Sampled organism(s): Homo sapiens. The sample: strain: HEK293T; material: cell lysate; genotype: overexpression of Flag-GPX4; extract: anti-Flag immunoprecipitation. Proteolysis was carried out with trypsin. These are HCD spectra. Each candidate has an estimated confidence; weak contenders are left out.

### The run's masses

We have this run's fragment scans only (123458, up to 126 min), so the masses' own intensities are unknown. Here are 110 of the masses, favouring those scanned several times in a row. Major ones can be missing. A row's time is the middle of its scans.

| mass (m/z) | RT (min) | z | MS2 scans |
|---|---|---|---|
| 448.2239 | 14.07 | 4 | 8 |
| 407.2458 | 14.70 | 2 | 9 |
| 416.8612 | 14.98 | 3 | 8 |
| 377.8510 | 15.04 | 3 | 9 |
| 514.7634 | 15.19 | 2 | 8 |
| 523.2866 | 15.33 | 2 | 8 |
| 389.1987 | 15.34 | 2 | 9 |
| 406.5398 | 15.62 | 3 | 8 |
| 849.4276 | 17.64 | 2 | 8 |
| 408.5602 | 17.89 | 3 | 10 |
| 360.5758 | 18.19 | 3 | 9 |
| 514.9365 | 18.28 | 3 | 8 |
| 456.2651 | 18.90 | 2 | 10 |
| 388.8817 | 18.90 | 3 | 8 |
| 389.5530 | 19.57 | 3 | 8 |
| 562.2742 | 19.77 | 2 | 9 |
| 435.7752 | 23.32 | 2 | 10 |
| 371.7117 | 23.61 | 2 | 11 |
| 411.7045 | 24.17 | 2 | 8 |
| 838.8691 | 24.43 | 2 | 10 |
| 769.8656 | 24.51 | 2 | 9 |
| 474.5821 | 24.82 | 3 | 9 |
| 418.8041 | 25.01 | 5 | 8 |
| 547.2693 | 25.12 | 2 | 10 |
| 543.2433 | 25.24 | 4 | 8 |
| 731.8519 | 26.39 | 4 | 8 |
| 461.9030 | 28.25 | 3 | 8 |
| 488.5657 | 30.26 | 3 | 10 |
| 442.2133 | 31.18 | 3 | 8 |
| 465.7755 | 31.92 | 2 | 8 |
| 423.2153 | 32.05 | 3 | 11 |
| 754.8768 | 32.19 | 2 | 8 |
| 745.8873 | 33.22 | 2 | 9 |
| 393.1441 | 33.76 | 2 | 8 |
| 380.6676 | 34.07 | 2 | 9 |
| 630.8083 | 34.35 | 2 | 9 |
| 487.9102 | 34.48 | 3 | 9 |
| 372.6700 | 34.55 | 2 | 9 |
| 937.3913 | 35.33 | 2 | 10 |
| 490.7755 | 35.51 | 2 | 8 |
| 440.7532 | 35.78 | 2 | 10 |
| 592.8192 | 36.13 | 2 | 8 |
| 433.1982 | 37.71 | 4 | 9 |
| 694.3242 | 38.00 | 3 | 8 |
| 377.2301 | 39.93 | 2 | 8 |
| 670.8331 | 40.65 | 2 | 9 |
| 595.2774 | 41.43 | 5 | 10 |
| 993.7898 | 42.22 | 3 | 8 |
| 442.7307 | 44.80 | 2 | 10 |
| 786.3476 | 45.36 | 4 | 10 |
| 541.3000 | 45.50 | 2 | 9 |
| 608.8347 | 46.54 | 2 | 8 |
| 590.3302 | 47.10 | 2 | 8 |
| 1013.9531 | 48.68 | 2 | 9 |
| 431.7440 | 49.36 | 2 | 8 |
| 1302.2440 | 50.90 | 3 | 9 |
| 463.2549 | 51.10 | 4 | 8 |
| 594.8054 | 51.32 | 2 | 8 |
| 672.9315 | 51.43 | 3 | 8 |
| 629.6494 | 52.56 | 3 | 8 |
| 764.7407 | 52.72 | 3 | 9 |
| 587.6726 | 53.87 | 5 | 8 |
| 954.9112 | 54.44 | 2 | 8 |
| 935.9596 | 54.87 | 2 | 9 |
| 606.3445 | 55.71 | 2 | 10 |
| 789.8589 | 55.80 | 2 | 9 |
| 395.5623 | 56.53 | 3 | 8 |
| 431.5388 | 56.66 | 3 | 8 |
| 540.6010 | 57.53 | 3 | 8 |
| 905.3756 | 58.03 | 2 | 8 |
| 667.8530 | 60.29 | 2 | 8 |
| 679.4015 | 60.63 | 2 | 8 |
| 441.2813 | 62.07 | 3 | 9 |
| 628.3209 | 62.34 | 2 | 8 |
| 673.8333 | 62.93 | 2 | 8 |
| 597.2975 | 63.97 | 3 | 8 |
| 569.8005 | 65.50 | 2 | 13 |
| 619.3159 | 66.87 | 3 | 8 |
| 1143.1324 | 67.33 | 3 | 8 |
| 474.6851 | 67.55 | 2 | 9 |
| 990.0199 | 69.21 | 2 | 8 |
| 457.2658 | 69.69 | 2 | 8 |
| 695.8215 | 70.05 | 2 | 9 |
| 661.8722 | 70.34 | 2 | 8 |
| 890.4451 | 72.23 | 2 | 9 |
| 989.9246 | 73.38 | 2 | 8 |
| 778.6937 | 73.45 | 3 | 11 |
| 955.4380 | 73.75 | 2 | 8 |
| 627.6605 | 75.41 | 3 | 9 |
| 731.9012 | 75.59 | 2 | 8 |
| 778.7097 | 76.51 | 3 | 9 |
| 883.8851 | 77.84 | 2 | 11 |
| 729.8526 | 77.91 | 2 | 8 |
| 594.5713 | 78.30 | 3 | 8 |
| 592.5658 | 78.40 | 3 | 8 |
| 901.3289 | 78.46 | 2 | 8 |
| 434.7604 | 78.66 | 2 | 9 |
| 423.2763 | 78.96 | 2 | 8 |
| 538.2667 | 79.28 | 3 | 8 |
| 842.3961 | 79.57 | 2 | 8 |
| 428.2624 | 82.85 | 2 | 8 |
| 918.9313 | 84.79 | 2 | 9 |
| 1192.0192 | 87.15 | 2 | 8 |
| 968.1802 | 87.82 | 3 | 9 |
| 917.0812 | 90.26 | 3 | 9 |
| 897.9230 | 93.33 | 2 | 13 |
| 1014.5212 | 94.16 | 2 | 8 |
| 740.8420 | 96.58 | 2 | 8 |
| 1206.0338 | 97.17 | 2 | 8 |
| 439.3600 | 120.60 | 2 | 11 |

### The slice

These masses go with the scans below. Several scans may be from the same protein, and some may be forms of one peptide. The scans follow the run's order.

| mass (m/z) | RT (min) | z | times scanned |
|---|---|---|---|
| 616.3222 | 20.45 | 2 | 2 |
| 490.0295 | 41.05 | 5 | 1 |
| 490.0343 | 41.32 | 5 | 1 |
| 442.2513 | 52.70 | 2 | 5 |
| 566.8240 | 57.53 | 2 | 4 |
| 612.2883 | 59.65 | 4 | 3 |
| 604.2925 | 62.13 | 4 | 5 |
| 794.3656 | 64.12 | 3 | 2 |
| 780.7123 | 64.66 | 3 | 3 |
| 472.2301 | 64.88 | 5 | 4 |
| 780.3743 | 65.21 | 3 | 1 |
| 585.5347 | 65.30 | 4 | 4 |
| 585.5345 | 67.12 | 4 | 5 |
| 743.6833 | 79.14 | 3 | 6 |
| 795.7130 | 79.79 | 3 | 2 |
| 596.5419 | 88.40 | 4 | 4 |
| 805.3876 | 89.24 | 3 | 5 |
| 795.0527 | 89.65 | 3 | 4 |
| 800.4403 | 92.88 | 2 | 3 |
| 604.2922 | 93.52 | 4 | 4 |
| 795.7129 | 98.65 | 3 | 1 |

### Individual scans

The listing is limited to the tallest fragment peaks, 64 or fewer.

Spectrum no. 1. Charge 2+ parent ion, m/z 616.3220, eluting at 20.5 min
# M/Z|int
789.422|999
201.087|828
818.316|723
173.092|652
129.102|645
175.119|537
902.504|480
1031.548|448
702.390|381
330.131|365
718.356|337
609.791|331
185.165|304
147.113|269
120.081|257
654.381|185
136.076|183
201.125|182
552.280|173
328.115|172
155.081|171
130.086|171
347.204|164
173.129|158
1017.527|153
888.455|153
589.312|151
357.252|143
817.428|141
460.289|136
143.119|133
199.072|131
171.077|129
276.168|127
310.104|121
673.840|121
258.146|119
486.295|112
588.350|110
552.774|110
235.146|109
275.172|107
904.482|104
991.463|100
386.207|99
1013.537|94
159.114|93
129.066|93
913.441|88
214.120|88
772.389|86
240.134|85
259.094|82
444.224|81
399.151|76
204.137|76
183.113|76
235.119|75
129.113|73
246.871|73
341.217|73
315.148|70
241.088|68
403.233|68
Sequence: AEELSNQLATR
Confidence: confident, 99%
Interpreted peaks: 789.422 [y7]; 201.087 [b2]; 173.092 [a2]; 175.119 [y1]; 902.504 [y8]; 1031.548 [y9]; 702.390 [y6]; 330.131 [b3]; 201.125 [internal LS]; 347.204 [y3]; 173.129 [internal LS-28]; 460.289 [y4]; 276.168 [y2]; 588.350 [y5]; 386.207 [y7-18^2]; 1013.537 [y9-18]; 772.389 [y7-17]; 259.094 [internal EE]; 183.113 [internal LS-18]; 129.113 [imm R]

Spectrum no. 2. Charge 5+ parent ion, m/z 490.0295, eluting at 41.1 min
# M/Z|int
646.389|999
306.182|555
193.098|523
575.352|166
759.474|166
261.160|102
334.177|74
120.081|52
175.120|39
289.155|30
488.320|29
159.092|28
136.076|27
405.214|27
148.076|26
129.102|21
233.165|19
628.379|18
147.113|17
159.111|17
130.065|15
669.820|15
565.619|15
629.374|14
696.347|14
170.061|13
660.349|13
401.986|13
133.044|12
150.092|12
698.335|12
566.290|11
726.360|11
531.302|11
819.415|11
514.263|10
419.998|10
Sequence: QGNTFTC(cam)SVLHEGLHNHHTEK
Confidence: fairly confident, 85%
Interpreted peaks: 120.081 [imm F]; 129.102 [y1-18]; 147.113 [y1]; 669.820 [y11^2]; 133.044 [imm C(cam)]; 726.360 [y12^2]; 819.415 [y14^2]; 514.263 [y4]

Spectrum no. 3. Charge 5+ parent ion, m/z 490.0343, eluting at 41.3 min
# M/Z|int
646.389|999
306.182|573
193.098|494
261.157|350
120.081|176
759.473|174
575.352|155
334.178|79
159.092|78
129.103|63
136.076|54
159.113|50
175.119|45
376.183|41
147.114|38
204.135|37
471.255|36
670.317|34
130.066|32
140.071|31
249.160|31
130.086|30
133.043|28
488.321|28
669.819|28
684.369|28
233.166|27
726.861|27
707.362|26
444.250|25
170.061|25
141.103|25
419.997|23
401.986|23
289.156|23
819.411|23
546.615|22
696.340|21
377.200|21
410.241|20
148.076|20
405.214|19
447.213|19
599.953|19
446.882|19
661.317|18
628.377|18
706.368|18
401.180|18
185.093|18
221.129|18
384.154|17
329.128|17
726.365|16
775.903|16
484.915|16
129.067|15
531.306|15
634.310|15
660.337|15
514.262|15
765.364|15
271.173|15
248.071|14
The same precursor as scan 2 and at about the same time. Recurring here: that scan's y1, y4, y11^2, y12^2 and y14^2.
Sequence: QGNTFTC(cam)SVLHEGLHNHHTEK
Confidence: fairly confident, 90%
Interpreted peaks: 120.081 [imm F]; 129.103 [y1-18]; 147.114 [y1]; 670.317 [y11^2 M+1]; 130.066 [y2-17^2]; 130.086 [y1-17]; 133.043 [imm C(cam)]; 669.819 [y11^2]; 726.861 [y12^2 M+1]; 819.411 [y14^2]; 546.615 [y14^3]; 377.200 [y3]; 447.213 [y11^3 M+1]; 599.953 [y15^3]; 446.882 [y11^3]; 661.317 [y11-17^2]; 401.180 [b4]; 384.154 [b4-17]; 726.365 [y12^2]; 775.903 [y13^2]; 514.262 [y4]; 765.364 [y6]

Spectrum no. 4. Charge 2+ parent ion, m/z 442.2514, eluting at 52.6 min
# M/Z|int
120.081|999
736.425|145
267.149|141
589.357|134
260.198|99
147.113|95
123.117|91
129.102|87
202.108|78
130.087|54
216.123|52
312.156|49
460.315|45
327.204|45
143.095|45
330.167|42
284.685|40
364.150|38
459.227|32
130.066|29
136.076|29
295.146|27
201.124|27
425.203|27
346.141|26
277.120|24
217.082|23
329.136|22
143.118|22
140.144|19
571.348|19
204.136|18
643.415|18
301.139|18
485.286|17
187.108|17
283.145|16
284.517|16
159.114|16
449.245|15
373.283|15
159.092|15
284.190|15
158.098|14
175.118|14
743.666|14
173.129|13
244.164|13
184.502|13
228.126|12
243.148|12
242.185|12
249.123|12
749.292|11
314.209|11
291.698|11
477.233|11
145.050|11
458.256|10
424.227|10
Sequence: FFESIIK
Confidence: confident, 99%
Interpreted peaks: 120.081 [imm F]; 736.425 [y6]; 267.149 [a2]; 589.357 [y5]; 260.198 [y2]; 147.113 [y1]; 129.102 [y1-18]; 130.087 [y1-17]; 312.156 [internal ESI-18]; 460.315 [y4]; 330.167 [internal ESI]; 364.150 [internal FES]; 295.146 [b2]; 201.124 [internal SI]; 346.141 [internal FES-18]; 277.120 [internal FE]; 217.082 [internal ES]; 571.348 [y5-18]; 373.283 [y3]; 173.129 [internal SI-28]; 242.185 [y2-18]; 249.123 [internal FE-28]; 314.209 [internal SII]; 477.233 [internal FESI]

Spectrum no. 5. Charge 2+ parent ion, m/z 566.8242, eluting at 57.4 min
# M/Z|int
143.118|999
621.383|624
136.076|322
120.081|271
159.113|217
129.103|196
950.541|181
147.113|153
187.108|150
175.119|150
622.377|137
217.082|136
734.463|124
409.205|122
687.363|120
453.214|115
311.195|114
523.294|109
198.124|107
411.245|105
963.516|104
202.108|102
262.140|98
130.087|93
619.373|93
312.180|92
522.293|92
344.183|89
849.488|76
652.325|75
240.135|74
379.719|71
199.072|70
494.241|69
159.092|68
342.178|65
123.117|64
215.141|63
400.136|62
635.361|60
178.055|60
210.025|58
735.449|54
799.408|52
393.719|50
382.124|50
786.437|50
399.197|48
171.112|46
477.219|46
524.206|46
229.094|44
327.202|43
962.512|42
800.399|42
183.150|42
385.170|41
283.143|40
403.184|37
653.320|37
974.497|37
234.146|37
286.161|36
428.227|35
Sequence: (cam)-LNNLVLFDK
Confidence: leaning, 75%
Interpreted peaks: 143.118 [a1]; 120.081 [imm F]; 129.103 [y1-18]; 147.113 [y1]; 409.205 [y3]; 262.140 [y2]; 130.087 [y1-17]; 522.293 [y4]; 342.178 [internal NNL]; 399.197 [b3]; 171.112 [b1]; 327.202 [internal NLV]; 962.512 [y8]

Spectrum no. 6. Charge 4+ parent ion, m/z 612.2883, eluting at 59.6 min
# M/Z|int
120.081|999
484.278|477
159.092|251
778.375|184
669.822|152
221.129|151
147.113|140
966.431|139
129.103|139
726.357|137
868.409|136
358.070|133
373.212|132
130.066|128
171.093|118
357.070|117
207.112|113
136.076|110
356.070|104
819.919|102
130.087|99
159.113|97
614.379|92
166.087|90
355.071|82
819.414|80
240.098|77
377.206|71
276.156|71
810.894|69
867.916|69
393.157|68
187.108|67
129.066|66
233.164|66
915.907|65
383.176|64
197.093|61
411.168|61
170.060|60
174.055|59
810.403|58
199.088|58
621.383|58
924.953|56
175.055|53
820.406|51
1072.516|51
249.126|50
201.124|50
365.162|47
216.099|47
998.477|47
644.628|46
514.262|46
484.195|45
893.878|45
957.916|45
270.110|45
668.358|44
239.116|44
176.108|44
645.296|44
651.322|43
The same neutral mass as scan 3, in a different charge state, but 18 min later. Recurring here: scan 3's y1, y3, y4, y11^2, y12^2 and y14^2.
Sequence: QGNTFTC(cam)SVLHEGLHNHHTEK
Confidence: fairly confident, 90%
Interpreted peaks: 120.081 [imm F]; 669.822 [y11^2]; 147.113 [y1]; 129.103 [y1-18]; 726.357 [y12^2]; 130.066 [y2-17^2]; 819.919 [y14^2 M+1]; 130.087 [y1-17]; 819.414 [y14^2]; 377.206 [y3]; 276.156 [y2]; 810.894 [y14-17^2]; 810.403 [y14-18^2]; 1072.516 [y9]; 249.126 [y4-17^2]; 998.477 [y8-17]; 514.262 [y4]; 651.322 [y5]

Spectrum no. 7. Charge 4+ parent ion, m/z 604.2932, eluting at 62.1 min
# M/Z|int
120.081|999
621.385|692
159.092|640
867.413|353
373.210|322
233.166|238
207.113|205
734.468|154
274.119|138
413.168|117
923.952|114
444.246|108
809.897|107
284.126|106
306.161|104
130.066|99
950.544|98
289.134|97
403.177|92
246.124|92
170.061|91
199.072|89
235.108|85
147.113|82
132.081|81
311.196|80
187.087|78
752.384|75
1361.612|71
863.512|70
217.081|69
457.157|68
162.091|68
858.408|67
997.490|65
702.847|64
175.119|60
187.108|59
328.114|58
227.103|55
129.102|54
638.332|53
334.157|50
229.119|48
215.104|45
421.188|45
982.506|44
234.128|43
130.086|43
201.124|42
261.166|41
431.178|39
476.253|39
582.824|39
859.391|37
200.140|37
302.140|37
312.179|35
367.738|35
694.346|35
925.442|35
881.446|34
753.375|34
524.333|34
Sequence: FSWFIDDVEVH(cam)TAQTHAPEK
Confidence: leaning, 70%
Interpreted peaks: 120.081 [imm F]; 159.092 [imm W]; 867.413 [y15^2]; 373.210 [y3]; 207.113 [a2]; 274.119 [internal SW]; 923.952 [y16^2]; 444.246 [y4]; 809.897 [y14^2]; 306.161 [internal WF-28]; 403.177 [b3-18]; 246.124 [internal SW-28]; 235.108 [b2]; 147.113 [y1]; 752.384 [y13^2]; 858.408 [y15-18^2]; 997.490 [y17^2]; 702.847 [y12^2]; 187.108 [y3^2]; 227.103 [internal PE]; 129.102 [y1-18]; 638.332 [y11^2]; 334.157 [internal WF]; 229.119 [internal ID]; 215.104 [internal DV]; 421.188 [b3]; 982.506 [y9]; 130.086 [y1-17]; 201.124 [internal ID-28]; 881.446 [y8]

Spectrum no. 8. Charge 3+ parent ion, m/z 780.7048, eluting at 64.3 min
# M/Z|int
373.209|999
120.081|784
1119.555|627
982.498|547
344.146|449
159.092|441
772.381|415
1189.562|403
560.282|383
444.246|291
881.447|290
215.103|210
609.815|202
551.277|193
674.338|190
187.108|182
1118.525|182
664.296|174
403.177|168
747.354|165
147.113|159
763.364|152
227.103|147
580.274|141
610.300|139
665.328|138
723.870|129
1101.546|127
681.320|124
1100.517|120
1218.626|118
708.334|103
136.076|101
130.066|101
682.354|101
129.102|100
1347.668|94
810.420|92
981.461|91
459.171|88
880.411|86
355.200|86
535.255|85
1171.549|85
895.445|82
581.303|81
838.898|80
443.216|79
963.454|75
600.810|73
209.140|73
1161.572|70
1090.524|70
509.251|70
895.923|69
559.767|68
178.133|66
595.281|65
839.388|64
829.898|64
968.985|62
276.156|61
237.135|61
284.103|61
Sequence: unassigned

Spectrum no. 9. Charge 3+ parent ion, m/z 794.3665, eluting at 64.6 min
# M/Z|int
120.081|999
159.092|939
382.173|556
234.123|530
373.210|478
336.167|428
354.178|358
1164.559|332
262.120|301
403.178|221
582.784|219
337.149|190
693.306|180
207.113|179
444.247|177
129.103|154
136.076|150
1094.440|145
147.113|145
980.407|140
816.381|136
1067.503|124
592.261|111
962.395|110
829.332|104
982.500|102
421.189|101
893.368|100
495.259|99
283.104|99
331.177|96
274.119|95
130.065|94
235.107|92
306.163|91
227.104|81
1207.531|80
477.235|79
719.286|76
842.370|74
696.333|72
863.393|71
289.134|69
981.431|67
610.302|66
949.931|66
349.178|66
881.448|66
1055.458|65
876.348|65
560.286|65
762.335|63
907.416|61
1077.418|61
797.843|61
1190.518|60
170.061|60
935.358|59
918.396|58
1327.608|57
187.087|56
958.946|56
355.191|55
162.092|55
Sequence: FSWFIDDVEVHTAQTHAPEK plus an aluminium ion in place of three protons (+23.958 Da), site not determined
Confidence: fairly confident, 90%
Interpreted peaks: 120.081 [imm F]; 159.092 [imm W]; 373.210 [y3]; 403.178 [b3-18]; 207.113 [a2]; 444.247 [y4]; 129.103 [y1-18]; 147.113 [y1]; 982.500 [y9]; 421.189 [b3]; 235.107 [b2]; 842.370 [y15-17^2]; 881.448 [y8]; 560.286 [y10^2]; 907.416 [y16^2]; 935.358 [b7]; 355.191 [y3-18]

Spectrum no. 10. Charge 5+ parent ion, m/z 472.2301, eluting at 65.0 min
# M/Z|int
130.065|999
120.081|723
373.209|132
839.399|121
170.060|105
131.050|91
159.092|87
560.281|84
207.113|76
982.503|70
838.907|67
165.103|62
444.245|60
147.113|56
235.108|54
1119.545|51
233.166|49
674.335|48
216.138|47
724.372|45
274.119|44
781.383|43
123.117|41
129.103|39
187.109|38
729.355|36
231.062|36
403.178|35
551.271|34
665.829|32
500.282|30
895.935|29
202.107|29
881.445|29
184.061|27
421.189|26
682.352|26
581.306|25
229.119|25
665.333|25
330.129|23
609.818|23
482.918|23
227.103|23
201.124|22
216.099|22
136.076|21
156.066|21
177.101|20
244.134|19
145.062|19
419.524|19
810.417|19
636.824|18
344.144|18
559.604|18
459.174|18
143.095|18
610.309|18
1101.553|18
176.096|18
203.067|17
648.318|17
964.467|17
Relative to scan 9, the neutral mass is about 23.96 Da lighter. Recurring here: that scan's b2, b3, y1, y3, y4, y8, y9 and y10^2.
Sequence: FSWFIDDVEVHTAQTHAPEK
Confidence: confident, 99%
Interpreted peaks: 120.081 [imm F]; 373.209 [y3]; 159.092 [imm W]; 560.281 [y10^2]; 207.113 [a2]; 982.503 [y9]; 838.907 [y15^2]; 444.245 [y4]; 147.113 [y1]; 235.108 [b2]; 1119.545 [y10]; 674.335 [y12^2]; 274.119 [internal SW]; 781.383 [y14^2]; 129.103 [y1-18]; 187.109 [y3^2]; 231.062 [internal DD]; 403.178 [b3-18]; 551.271 [y10-18^2]; 665.829 [y12-17^2]; 881.445 [y8]; 421.189 [b3]; 682.352 [y6]; 581.306 [y5]; 229.119 [internal ID]; 665.333 [y6-17]; 330.129 [internal DDV]; 609.818 [y11^2]; 482.918 [y13^3]; 227.103 [internal PE]; 201.124 [internal ID-28]; 810.417 [y7]; 344.144 [internal IDD]; 559.604 [y15^3]; 459.174 [internal DDVE]; 1101.553 [y10-18]; 203.067 [internal DD-28]

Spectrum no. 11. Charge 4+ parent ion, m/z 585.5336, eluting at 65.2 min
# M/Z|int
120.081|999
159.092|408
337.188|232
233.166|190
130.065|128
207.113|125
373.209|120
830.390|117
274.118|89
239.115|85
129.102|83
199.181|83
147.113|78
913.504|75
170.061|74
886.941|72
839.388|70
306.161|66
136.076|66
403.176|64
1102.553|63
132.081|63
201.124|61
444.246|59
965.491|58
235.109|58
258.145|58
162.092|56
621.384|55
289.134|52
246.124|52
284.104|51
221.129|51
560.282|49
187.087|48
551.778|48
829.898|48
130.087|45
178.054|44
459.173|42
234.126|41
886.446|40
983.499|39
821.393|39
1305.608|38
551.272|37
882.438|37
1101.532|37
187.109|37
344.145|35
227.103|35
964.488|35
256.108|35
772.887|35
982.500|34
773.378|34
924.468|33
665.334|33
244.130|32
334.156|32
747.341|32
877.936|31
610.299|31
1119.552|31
Sequence: FSWFIDDVE(-h2o)VHTAQTHAPEK
Confidence: doubtful, 20%
Lower-ranked matches: FSWFID(-h2o)DVEVHTAQTHAPEK (doubtful, 10%); FSWFIDD(-h2o)VEVHTAQTHAPEK (doubtful, 10%)
Interpreted peaks for the first candidate: 120.081 [imm F]; 159.092 [imm W]; 207.113 [a2]; 373.209 [y3]; 274.118 [internal SW]; 239.115 [internal HT]; 129.102 [y1-18]; 147.113 [y1]; 886.941 [y16^2 M+1]; 306.161 [internal WF-28]; 403.176 [b3-18]; 444.246 [y4]; 235.109 [b2]; 258.145 [y2-18]; 246.124 [internal SW-28]; 560.282 [y10^2]; 551.778 [y10-18^2 M+1]; 829.898 [y15^2]; 130.087 [y1-17]; 886.446 [y16^2]; 983.499 [y9 M+1]; 551.272 [y10-18^2]; 187.109 [y3^2]; 344.145 [internal IDD]; 227.103 [internal PE]; 964.488 [y9-18]; 256.108 [internal SW-18]; 982.500 [y9]; 665.334 [y12^2]; 334.156 [internal WF]; 1119.552 [y10]

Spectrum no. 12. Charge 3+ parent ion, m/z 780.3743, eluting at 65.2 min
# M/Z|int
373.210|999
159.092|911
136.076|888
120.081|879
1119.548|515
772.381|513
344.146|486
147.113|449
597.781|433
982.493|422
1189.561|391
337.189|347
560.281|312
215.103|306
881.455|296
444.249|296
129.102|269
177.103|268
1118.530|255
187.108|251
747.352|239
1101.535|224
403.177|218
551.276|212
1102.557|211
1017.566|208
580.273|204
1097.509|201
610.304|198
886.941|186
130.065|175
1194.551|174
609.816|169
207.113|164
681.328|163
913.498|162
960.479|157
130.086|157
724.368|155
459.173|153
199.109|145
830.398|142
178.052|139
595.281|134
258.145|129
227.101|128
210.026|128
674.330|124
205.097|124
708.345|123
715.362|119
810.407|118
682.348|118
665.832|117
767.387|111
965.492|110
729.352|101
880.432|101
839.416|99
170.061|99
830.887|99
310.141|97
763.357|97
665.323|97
Against scan 10, this peptide measures about 18.01 Da lighter. Shared peaks include that scan's y6, y7, y8, y9, y10, y10^2, y11^2 and y12^2. Shifted by that mass, divided by the ion's charge: scan 10's y14^2 to 772.381.
Sequence: FSWFIDD(-h2o)VEVHTAQTHAPEK
Confidence: tentative, 60%
Lower-ranked matches: FSWFIDDVE(-h2o)VHTAQTHAPEK (doubtful, 10%); FSWFID(-h2o)DVEVHTAQTHAPEK (doubtful, 5%); FS(-h2o)WFIDDVEVHTAQTHAPEK (doubtful, 5%)
Interpreted peaks for the first candidate: 373.210 [y3]; 159.092 [imm W]; 120.081 [imm F]; 1119.548 [y10]; 772.381 [y14^2]; 147.113 [y1]; 982.493 [y9]; 560.281 [y10^2]; 881.455 [y8]; 444.249 [y4]; 129.102 [y1-18]; 187.108 [y3^2]; 1101.535 [y10-18]; 403.177 [b3-18]; 551.276 [y10-18^2]; 609.816 [y11^2]; 207.113 [a2]; 681.328 [b5]; 130.086 [y1-17]; 199.109 [internal PE-28]; 258.145 [y2-18]; 227.101 [internal PE]; 674.330 [y12^2]; 715.362 [y13-17^2]; 810.407 [y7]; 682.348 [y6]; 665.832 [y12-17^2]; 665.323 [y6-17]

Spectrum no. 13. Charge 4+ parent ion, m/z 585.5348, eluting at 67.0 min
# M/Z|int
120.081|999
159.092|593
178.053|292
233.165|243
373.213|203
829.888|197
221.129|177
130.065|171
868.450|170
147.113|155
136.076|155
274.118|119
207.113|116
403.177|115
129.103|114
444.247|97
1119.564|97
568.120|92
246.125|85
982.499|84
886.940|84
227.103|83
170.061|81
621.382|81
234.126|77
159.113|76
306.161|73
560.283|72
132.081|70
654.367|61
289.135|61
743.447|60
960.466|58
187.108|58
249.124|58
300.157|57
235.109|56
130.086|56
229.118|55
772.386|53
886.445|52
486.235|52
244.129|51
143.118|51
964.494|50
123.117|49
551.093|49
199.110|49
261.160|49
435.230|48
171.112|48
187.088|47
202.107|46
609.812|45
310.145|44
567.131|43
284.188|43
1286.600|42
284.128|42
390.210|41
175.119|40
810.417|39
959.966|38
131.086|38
Compared with scan 10, the neutral mass is about 18.00 Da lighter. Recurring here: that scan's y3, y3^2, y4, y7, y9, y10, y10^2 and y11^2. Shifted by that mass, divided by the ion's charge: scan 10's y14^2 to 772.386, y15^2 to 829.888.
Sequence: FSWFIDD(-h2o)VEVHTAQTHAPEK
Confidence: tentative, 60%
Lower-ranked matches: FSWFIDDVE(-h2o)VHTAQTHAPEK (doubtful, 20%); FSWFID(-h2o)DVEVHTAQTHAPEK (doubtful, 10%)
Interpreted peaks for the first candidate: 120.081 [imm F]; 159.092 [imm W]; 233.165 [internal FI-28]; 373.213 [y3]; 829.888 [y15^2]; 147.113 [y1]; 274.118 [internal SW]; 207.113 [a2]; 403.177 [b3-18]; 129.103 [y1-18]; 444.247 [y4]; 1119.564 [y10]; 246.125 [internal SW-28]; 982.499 [y9]; 886.940 [y16^2 M+1]; 227.103 [internal PE]; 560.283 [y10^2]; 960.466 [y17^2 M+1]; 187.108 [y3^2]; 235.109 [b2]; 130.086 [y1-17]; 229.118 [internal ID]; 772.386 [y14^2]; 886.445 [y16^2]; 964.494 [y9-18]; 199.110 [internal PE-28]; 261.160 [internal FI]; 609.812 [y11^2]; 810.417 [y7]; 959.966 [y17^2]

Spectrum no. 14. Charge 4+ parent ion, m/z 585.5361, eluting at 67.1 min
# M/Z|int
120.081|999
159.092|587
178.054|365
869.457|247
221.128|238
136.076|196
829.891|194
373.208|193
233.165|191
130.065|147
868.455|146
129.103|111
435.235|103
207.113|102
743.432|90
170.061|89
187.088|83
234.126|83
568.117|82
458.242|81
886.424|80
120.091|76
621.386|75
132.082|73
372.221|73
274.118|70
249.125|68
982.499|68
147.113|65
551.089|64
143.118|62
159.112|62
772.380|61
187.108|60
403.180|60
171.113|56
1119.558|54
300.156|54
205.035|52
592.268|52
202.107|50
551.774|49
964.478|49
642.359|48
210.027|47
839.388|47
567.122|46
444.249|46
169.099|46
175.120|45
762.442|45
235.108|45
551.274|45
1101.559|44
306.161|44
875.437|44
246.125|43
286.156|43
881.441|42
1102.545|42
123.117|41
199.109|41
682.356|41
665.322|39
Sequence: unassigned

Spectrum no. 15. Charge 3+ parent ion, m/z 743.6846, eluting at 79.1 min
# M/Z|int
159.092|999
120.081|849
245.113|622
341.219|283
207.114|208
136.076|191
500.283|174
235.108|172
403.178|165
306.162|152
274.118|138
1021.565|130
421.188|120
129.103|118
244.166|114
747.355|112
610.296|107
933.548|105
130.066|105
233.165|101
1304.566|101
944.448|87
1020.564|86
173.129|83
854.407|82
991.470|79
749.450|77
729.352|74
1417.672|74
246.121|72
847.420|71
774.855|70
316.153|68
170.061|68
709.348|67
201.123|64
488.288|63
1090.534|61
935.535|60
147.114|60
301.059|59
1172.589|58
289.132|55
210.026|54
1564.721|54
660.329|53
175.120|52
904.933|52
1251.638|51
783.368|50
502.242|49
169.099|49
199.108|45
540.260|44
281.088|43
Compared with scan 10, the neutral mass is about 128.08 Da lighter. Recurring here: that scan's b2 and b3. Moved by the same mass, divided by the ion's charge: that scan's y9 to 854.407 (y8 here), y10 to 991.470 (y9 here), y12^2 to 610.296 (y11^2 here), y15^2 to 774.855 (y14^2 here).
Sequence: FSWFIDDVEVHTAQTHAPE
Confidence: confident, 98%
Interpreted peaks: 159.092 [imm W]; 120.081 [imm F]; 245.113 [y2]; 207.114 [a2]; 235.108 [b2]; 403.178 [b3-18]; 274.118 [internal SW]; 421.188 [b3]; 610.296 [y11^2]; 854.407 [y8]; 991.470 [y9]; 774.855 [y14^2]; 316.153 [y3]; 1090.534 [y10]; 904.933 [y16^2]; 169.099 [internal AP]

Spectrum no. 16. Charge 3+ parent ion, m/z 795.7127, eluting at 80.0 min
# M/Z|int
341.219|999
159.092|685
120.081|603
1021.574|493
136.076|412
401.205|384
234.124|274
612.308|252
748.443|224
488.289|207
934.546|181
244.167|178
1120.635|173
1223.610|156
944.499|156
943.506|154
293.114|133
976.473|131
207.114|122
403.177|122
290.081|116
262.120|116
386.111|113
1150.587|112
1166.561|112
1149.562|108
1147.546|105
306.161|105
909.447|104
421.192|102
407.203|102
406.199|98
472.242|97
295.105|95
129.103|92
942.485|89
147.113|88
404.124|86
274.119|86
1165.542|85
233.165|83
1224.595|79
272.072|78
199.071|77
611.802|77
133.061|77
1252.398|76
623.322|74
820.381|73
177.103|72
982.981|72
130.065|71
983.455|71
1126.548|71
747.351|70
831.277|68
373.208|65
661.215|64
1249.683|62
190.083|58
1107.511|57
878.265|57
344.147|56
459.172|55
Sequence: not identified

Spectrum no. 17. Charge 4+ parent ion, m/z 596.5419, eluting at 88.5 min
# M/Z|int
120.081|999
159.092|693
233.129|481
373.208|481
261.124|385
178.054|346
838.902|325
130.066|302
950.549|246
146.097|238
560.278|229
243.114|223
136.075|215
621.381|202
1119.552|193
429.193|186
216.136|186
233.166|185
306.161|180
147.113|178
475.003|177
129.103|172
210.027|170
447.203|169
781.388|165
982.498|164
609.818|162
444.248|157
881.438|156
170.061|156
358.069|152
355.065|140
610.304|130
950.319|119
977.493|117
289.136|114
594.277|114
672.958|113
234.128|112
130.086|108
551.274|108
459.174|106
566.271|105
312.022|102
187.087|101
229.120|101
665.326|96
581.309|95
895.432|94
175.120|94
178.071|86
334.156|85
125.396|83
Compared with scan 10, the neutral mass is about 26.02 Da heavier. Recurring here: scan 10's y5, y8, y9, y10, y10^2, y11^2, y14^2 and y15^2. Moved by the same mass: scan 10's b3 to 447.203.
Sequence: (+26)-FSWFIDDVEVHTAQTHAPEK
Confidence: fairly confident, 85%
Interpreted peaks: 120.081 [imm F]; 159.092 [imm W]; 233.129 [a2]; 373.208 [y3]; 261.124 [b2]; 838.902 [y15^2]; 130.066 [y2-17^2]; 146.097 [a1]; 560.278 [y10^2]; 243.114 [b2-18]; 1119.552 [y10]; 429.193 [b3-18]; 306.161 [internal WF-28]; 147.113 [y1]; 129.103 [y1-18]; 447.203 [b3]; 781.388 [y14^2]; 982.498 [y9]; 609.818 [y11^2]; 444.248 [y4]; 881.438 [y8]; 594.277 [b4]; 130.086 [y1-17]; 551.274 [y10-18^2]; 459.174 [internal DDVE]; 229.120 [internal ID]; 665.326 [y6-17]; 581.309 [y5]; 895.432 [y16^2]; 334.156 [internal WF]

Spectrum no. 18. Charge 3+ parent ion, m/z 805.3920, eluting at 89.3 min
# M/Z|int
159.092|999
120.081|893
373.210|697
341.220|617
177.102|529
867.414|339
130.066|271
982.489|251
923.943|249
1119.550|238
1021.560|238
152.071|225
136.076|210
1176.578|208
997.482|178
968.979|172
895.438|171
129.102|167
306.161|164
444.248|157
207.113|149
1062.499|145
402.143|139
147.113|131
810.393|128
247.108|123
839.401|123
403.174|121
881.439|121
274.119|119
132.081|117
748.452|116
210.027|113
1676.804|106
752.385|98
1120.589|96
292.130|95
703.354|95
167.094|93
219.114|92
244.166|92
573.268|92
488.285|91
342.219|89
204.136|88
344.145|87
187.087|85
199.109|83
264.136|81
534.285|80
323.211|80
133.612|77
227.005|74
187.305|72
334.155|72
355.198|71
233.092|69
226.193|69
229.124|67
Sequence: FSWFIDDVEVH(cam)TAQTHAPEK
Confidence: tentative, 50%
Lower-ranked matches: FSWFIDDVE(cam)VHTAQTHAPEK (doubtful, 10%); (cam)-FSWFIDDVEVHTAQTHAPEK (doubtful, 10%)
Interpreted peaks for the first candidate: 159.092 [imm W]; 120.081 [imm F]; 373.210 [y3]; 867.414 [y15^2]; 130.066 [y2-17^2]; 982.489 [y9]; 923.943 [y16^2]; 1176.578 [y10]; 997.482 [y17^2]; 129.102 [y1-18]; 306.161 [internal WF-28]; 444.248 [y4]; 207.113 [a2]; 147.113 [y1]; 403.174 [b3-18]; 881.439 [y8]; 274.119 [internal SW]; 752.385 [y13^2]; 344.145 [internal IDD]; 334.155 [internal WF]; 355.198 [y3-18]

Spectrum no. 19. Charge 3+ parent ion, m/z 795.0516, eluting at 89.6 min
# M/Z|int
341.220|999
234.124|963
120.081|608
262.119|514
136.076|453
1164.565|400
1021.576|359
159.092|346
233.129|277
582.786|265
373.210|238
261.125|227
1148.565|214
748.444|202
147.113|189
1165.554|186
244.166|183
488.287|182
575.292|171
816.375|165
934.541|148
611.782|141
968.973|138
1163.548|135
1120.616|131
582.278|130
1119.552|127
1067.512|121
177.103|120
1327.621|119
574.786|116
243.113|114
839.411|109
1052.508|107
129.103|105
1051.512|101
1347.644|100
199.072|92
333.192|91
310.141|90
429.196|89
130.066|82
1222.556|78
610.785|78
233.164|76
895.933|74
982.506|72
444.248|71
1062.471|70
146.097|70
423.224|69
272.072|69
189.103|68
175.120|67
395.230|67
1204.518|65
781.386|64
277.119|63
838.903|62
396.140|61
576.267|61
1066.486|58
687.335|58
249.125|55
The same neutral mass as scan 17, at another charge. The peaks in common include scan 17's b2, y1, y3, y4, y9, y10, y14^2 and y15^2.
Sequence: (+26)-FSWFIDDVEVHTAQTHAPEK
Confidence: tentative, 60%
Interpreted peaks: 120.081 [imm F]; 159.092 [imm W]; 233.129 [a2]; 373.210 [y3]; 261.125 [b2]; 147.113 [y1]; 968.973 [y17^2]; 1119.552 [y10]; 243.113 [b2-18]; 839.411 [y15^2 M+1]; 129.103 [y1-18]; 429.196 [b3-18]; 130.066 [y2-17^2]; 982.506 [y9]; 444.248 [y4]; 146.097 [a1]; 781.386 [y14^2]; 838.903 [y15^2]; 576.267 [b4-18]

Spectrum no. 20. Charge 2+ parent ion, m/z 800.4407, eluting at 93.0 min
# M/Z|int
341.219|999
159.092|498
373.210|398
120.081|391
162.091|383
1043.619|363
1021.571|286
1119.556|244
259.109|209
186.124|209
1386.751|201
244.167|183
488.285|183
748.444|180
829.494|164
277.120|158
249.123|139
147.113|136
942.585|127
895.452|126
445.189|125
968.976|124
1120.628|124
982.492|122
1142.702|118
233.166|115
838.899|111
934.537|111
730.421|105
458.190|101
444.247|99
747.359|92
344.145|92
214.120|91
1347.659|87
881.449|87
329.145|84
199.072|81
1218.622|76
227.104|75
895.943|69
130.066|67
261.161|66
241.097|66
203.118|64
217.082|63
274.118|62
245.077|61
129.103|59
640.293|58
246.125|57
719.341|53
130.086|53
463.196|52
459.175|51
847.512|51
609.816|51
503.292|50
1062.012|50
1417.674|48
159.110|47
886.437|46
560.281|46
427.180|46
Sequence: (cam)-GVDEVTIVNILTNR
Confidence: leaning, 65%
Interpreted peaks: 1043.619 [y9]; 186.124 [a2]; 1386.751 [y12]; 829.494 [y7]; 942.585 [y8]; 1142.702 [y10]; 730.421 [y6]; 458.190 [b4]; 214.120 [b2]; 329.145 [b3]; 640.293 [b6-18]; 503.292 [y4]

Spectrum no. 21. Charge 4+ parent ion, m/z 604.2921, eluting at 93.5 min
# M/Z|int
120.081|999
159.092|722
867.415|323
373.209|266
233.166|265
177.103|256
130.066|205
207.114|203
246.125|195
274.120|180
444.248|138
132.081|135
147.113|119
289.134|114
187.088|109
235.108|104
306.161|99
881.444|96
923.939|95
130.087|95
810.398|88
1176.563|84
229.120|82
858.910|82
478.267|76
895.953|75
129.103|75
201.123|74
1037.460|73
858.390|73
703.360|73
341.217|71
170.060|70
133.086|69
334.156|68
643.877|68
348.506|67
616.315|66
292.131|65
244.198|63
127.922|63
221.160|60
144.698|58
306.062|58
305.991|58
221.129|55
Sequence: FSWFIDDVEVH(cam)TAQTHAPEK
Confidence: doubtful, 15%
Lower-ranked matches: (cam)-FSWFIDDVEVHTAQTHAPEK (doubtful, 10%)
Interpreted peaks for the first candidate: 120.081 [imm F]; 159.092 [imm W]; 867.415 [y15^2]; 373.209 [y3]; 130.066 [y2-17^2]; 207.114 [a2]; 246.125 [internal SW-28]; 274.120 [internal SW]; 444.248 [y4]; 147.113 [y1]; 235.108 [b2]; 306.161 [internal WF-28]; 881.444 [y8]; 923.939 [y16^2]; 130.087 [y1-17]; 810.398 [y7]; 1176.563 [y10]; 229.120 [internal ID]; 858.910 [y15-17^2]; 129.103 [y1-18]; 201.123 [internal ID-28]; 858.390 [b14-17^2]; 334.156 [internal WF]; 616.315 [y16^3]

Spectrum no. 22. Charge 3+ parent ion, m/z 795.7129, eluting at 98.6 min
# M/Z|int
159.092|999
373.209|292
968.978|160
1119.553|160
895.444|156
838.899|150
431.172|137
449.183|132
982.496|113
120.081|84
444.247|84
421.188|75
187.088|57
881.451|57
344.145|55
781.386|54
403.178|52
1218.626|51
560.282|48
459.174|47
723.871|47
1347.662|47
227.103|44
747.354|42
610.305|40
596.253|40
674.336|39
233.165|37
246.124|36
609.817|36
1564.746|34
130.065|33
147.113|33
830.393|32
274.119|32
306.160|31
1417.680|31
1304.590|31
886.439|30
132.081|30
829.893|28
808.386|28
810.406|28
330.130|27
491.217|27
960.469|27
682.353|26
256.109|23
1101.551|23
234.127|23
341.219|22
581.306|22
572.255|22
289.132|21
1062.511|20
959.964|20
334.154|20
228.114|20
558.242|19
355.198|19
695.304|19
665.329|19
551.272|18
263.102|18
Compared with scan 10, the neutral mass is about 28.00 Da heavier. Shared peaks include scan 10's y8, y9, y10, y10^2, y11^2, y12^2, y14^2 and y15^2. Moved by the same mass: that scan's b3 to 449.183.
Sequence: (fo)-FSWFIDDVEVHTAQTHAPEK
Confidence: leaning, 80%
Lower-ranked matches: FS(fo)WFIDDVEVHTAQTHAPEK (doubtful, 10%)
Interpreted peaks for the first candidate: 159.092 [imm W]; 373.209 [y3]; 968.978 [y17^2]; 1119.553 [y10]; 895.444 [y16^2]; 838.899 [y15^2]; 431.172 [b3-18]; 449.183 [b3]; 982.496 [y9]; 120.081 [imm F]; 444.247 [y4]; 421.188 [a3]; 881.451 [y8]; 344.145 [internal IDD]; 781.386 [y14^2]; 1218.626 [y11]; 560.282 [y10^2]; 459.174 [internal DDVE]; 723.871 [y13^2]; 1347.662 [y12]; 227.103 [internal PE]; 596.253 [b4]; 674.336 [y12^2]; 246.124 [internal SW-28]; 609.817 [y11^2]; 147.113 [y1]; 830.393 [y15-17^2]; 274.119 [internal SW]; 306.160 [internal WF-28]; 886.439 [y16-18^2]; 829.893 [y15-18^2]; 810.406 [y7]; 330.130 [internal DDV]; 491.217 [internal FIDD]; 960.469 [y17-17^2]; 682.353 [y6]; 256.109 [internal SW-18]; 1101.551 [y10-18]; 581.306 [y5]; 959.964 [y17-18^2]; 334.154 [internal WF]; 355.198 [y3-18]; 665.329 [y6-17]; 551.272 [y10-18^2]; 263.102 [b2]

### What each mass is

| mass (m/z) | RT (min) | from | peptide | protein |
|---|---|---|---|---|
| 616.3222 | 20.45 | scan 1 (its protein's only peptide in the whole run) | AEELSNQLATR | FAM204A (rests on one peptide) |
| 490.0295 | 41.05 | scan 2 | QGNTFTC(cam)SVLHEGLHNHHTEK | - |
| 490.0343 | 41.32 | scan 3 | QGNTFTC(cam)SVLHEGLHNHHTEK | - |
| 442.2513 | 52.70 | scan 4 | FFESIIK | CT45A1 (or a close relative) |
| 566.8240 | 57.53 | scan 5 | (cam)-LNNLVLFDK (uncertain) | RPS25, if the peptide is right |
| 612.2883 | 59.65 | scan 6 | QGNTFTC(cam)SVLHEGLHNHHTEK | - |
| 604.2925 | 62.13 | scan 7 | FSWFIDDVEVH(cam)TAQTHAPEK (uncertain) | - |
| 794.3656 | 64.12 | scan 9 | FSWFIDDVEVHTAQTHAPEK + an aluminium ion in place of three protons (+23.958 Da) (site open) | - |
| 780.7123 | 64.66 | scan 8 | unknown | - |
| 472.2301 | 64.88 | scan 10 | FSWFIDDVEVHTAQTHAPEK | - |
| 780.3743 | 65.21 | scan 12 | FSWFIDD(-h2o)VEVHTAQTHAPEK (site uncertain) | - |
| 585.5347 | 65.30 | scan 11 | FSWFIDDVE(-h2o)VHTAQTHAPEK (only a guess) | - |
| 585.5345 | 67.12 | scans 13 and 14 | FSWFIDD(-h2o)VEVHTAQTHAPEK (site uncertain) | - |
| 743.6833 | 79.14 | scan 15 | FSWFIDDVEVHTAQTHAPE | - |
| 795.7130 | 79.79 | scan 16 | unknown | - |
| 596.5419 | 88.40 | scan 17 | (+26)-FSWFIDDVEVHTAQTHAPEK | - |
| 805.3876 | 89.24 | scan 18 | FSWFIDDVEVH(cam)TAQTHAPEK (only a guess) | - |
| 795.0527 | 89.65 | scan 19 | (+26)-FSWFIDDVEVHTAQTHAPEK (uncertain) | - |
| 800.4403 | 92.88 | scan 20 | (cam)-GVDEVTIVNILTNR (uncertain) | ANXA2, if the peptide is right |
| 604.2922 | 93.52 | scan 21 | FSWFIDDVEVH(cam)TAQTHAPEK (only a guess) | - |
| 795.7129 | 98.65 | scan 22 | (fo)-FSWFIDDVEVHTAQTHAPEK (site uncertain) | - |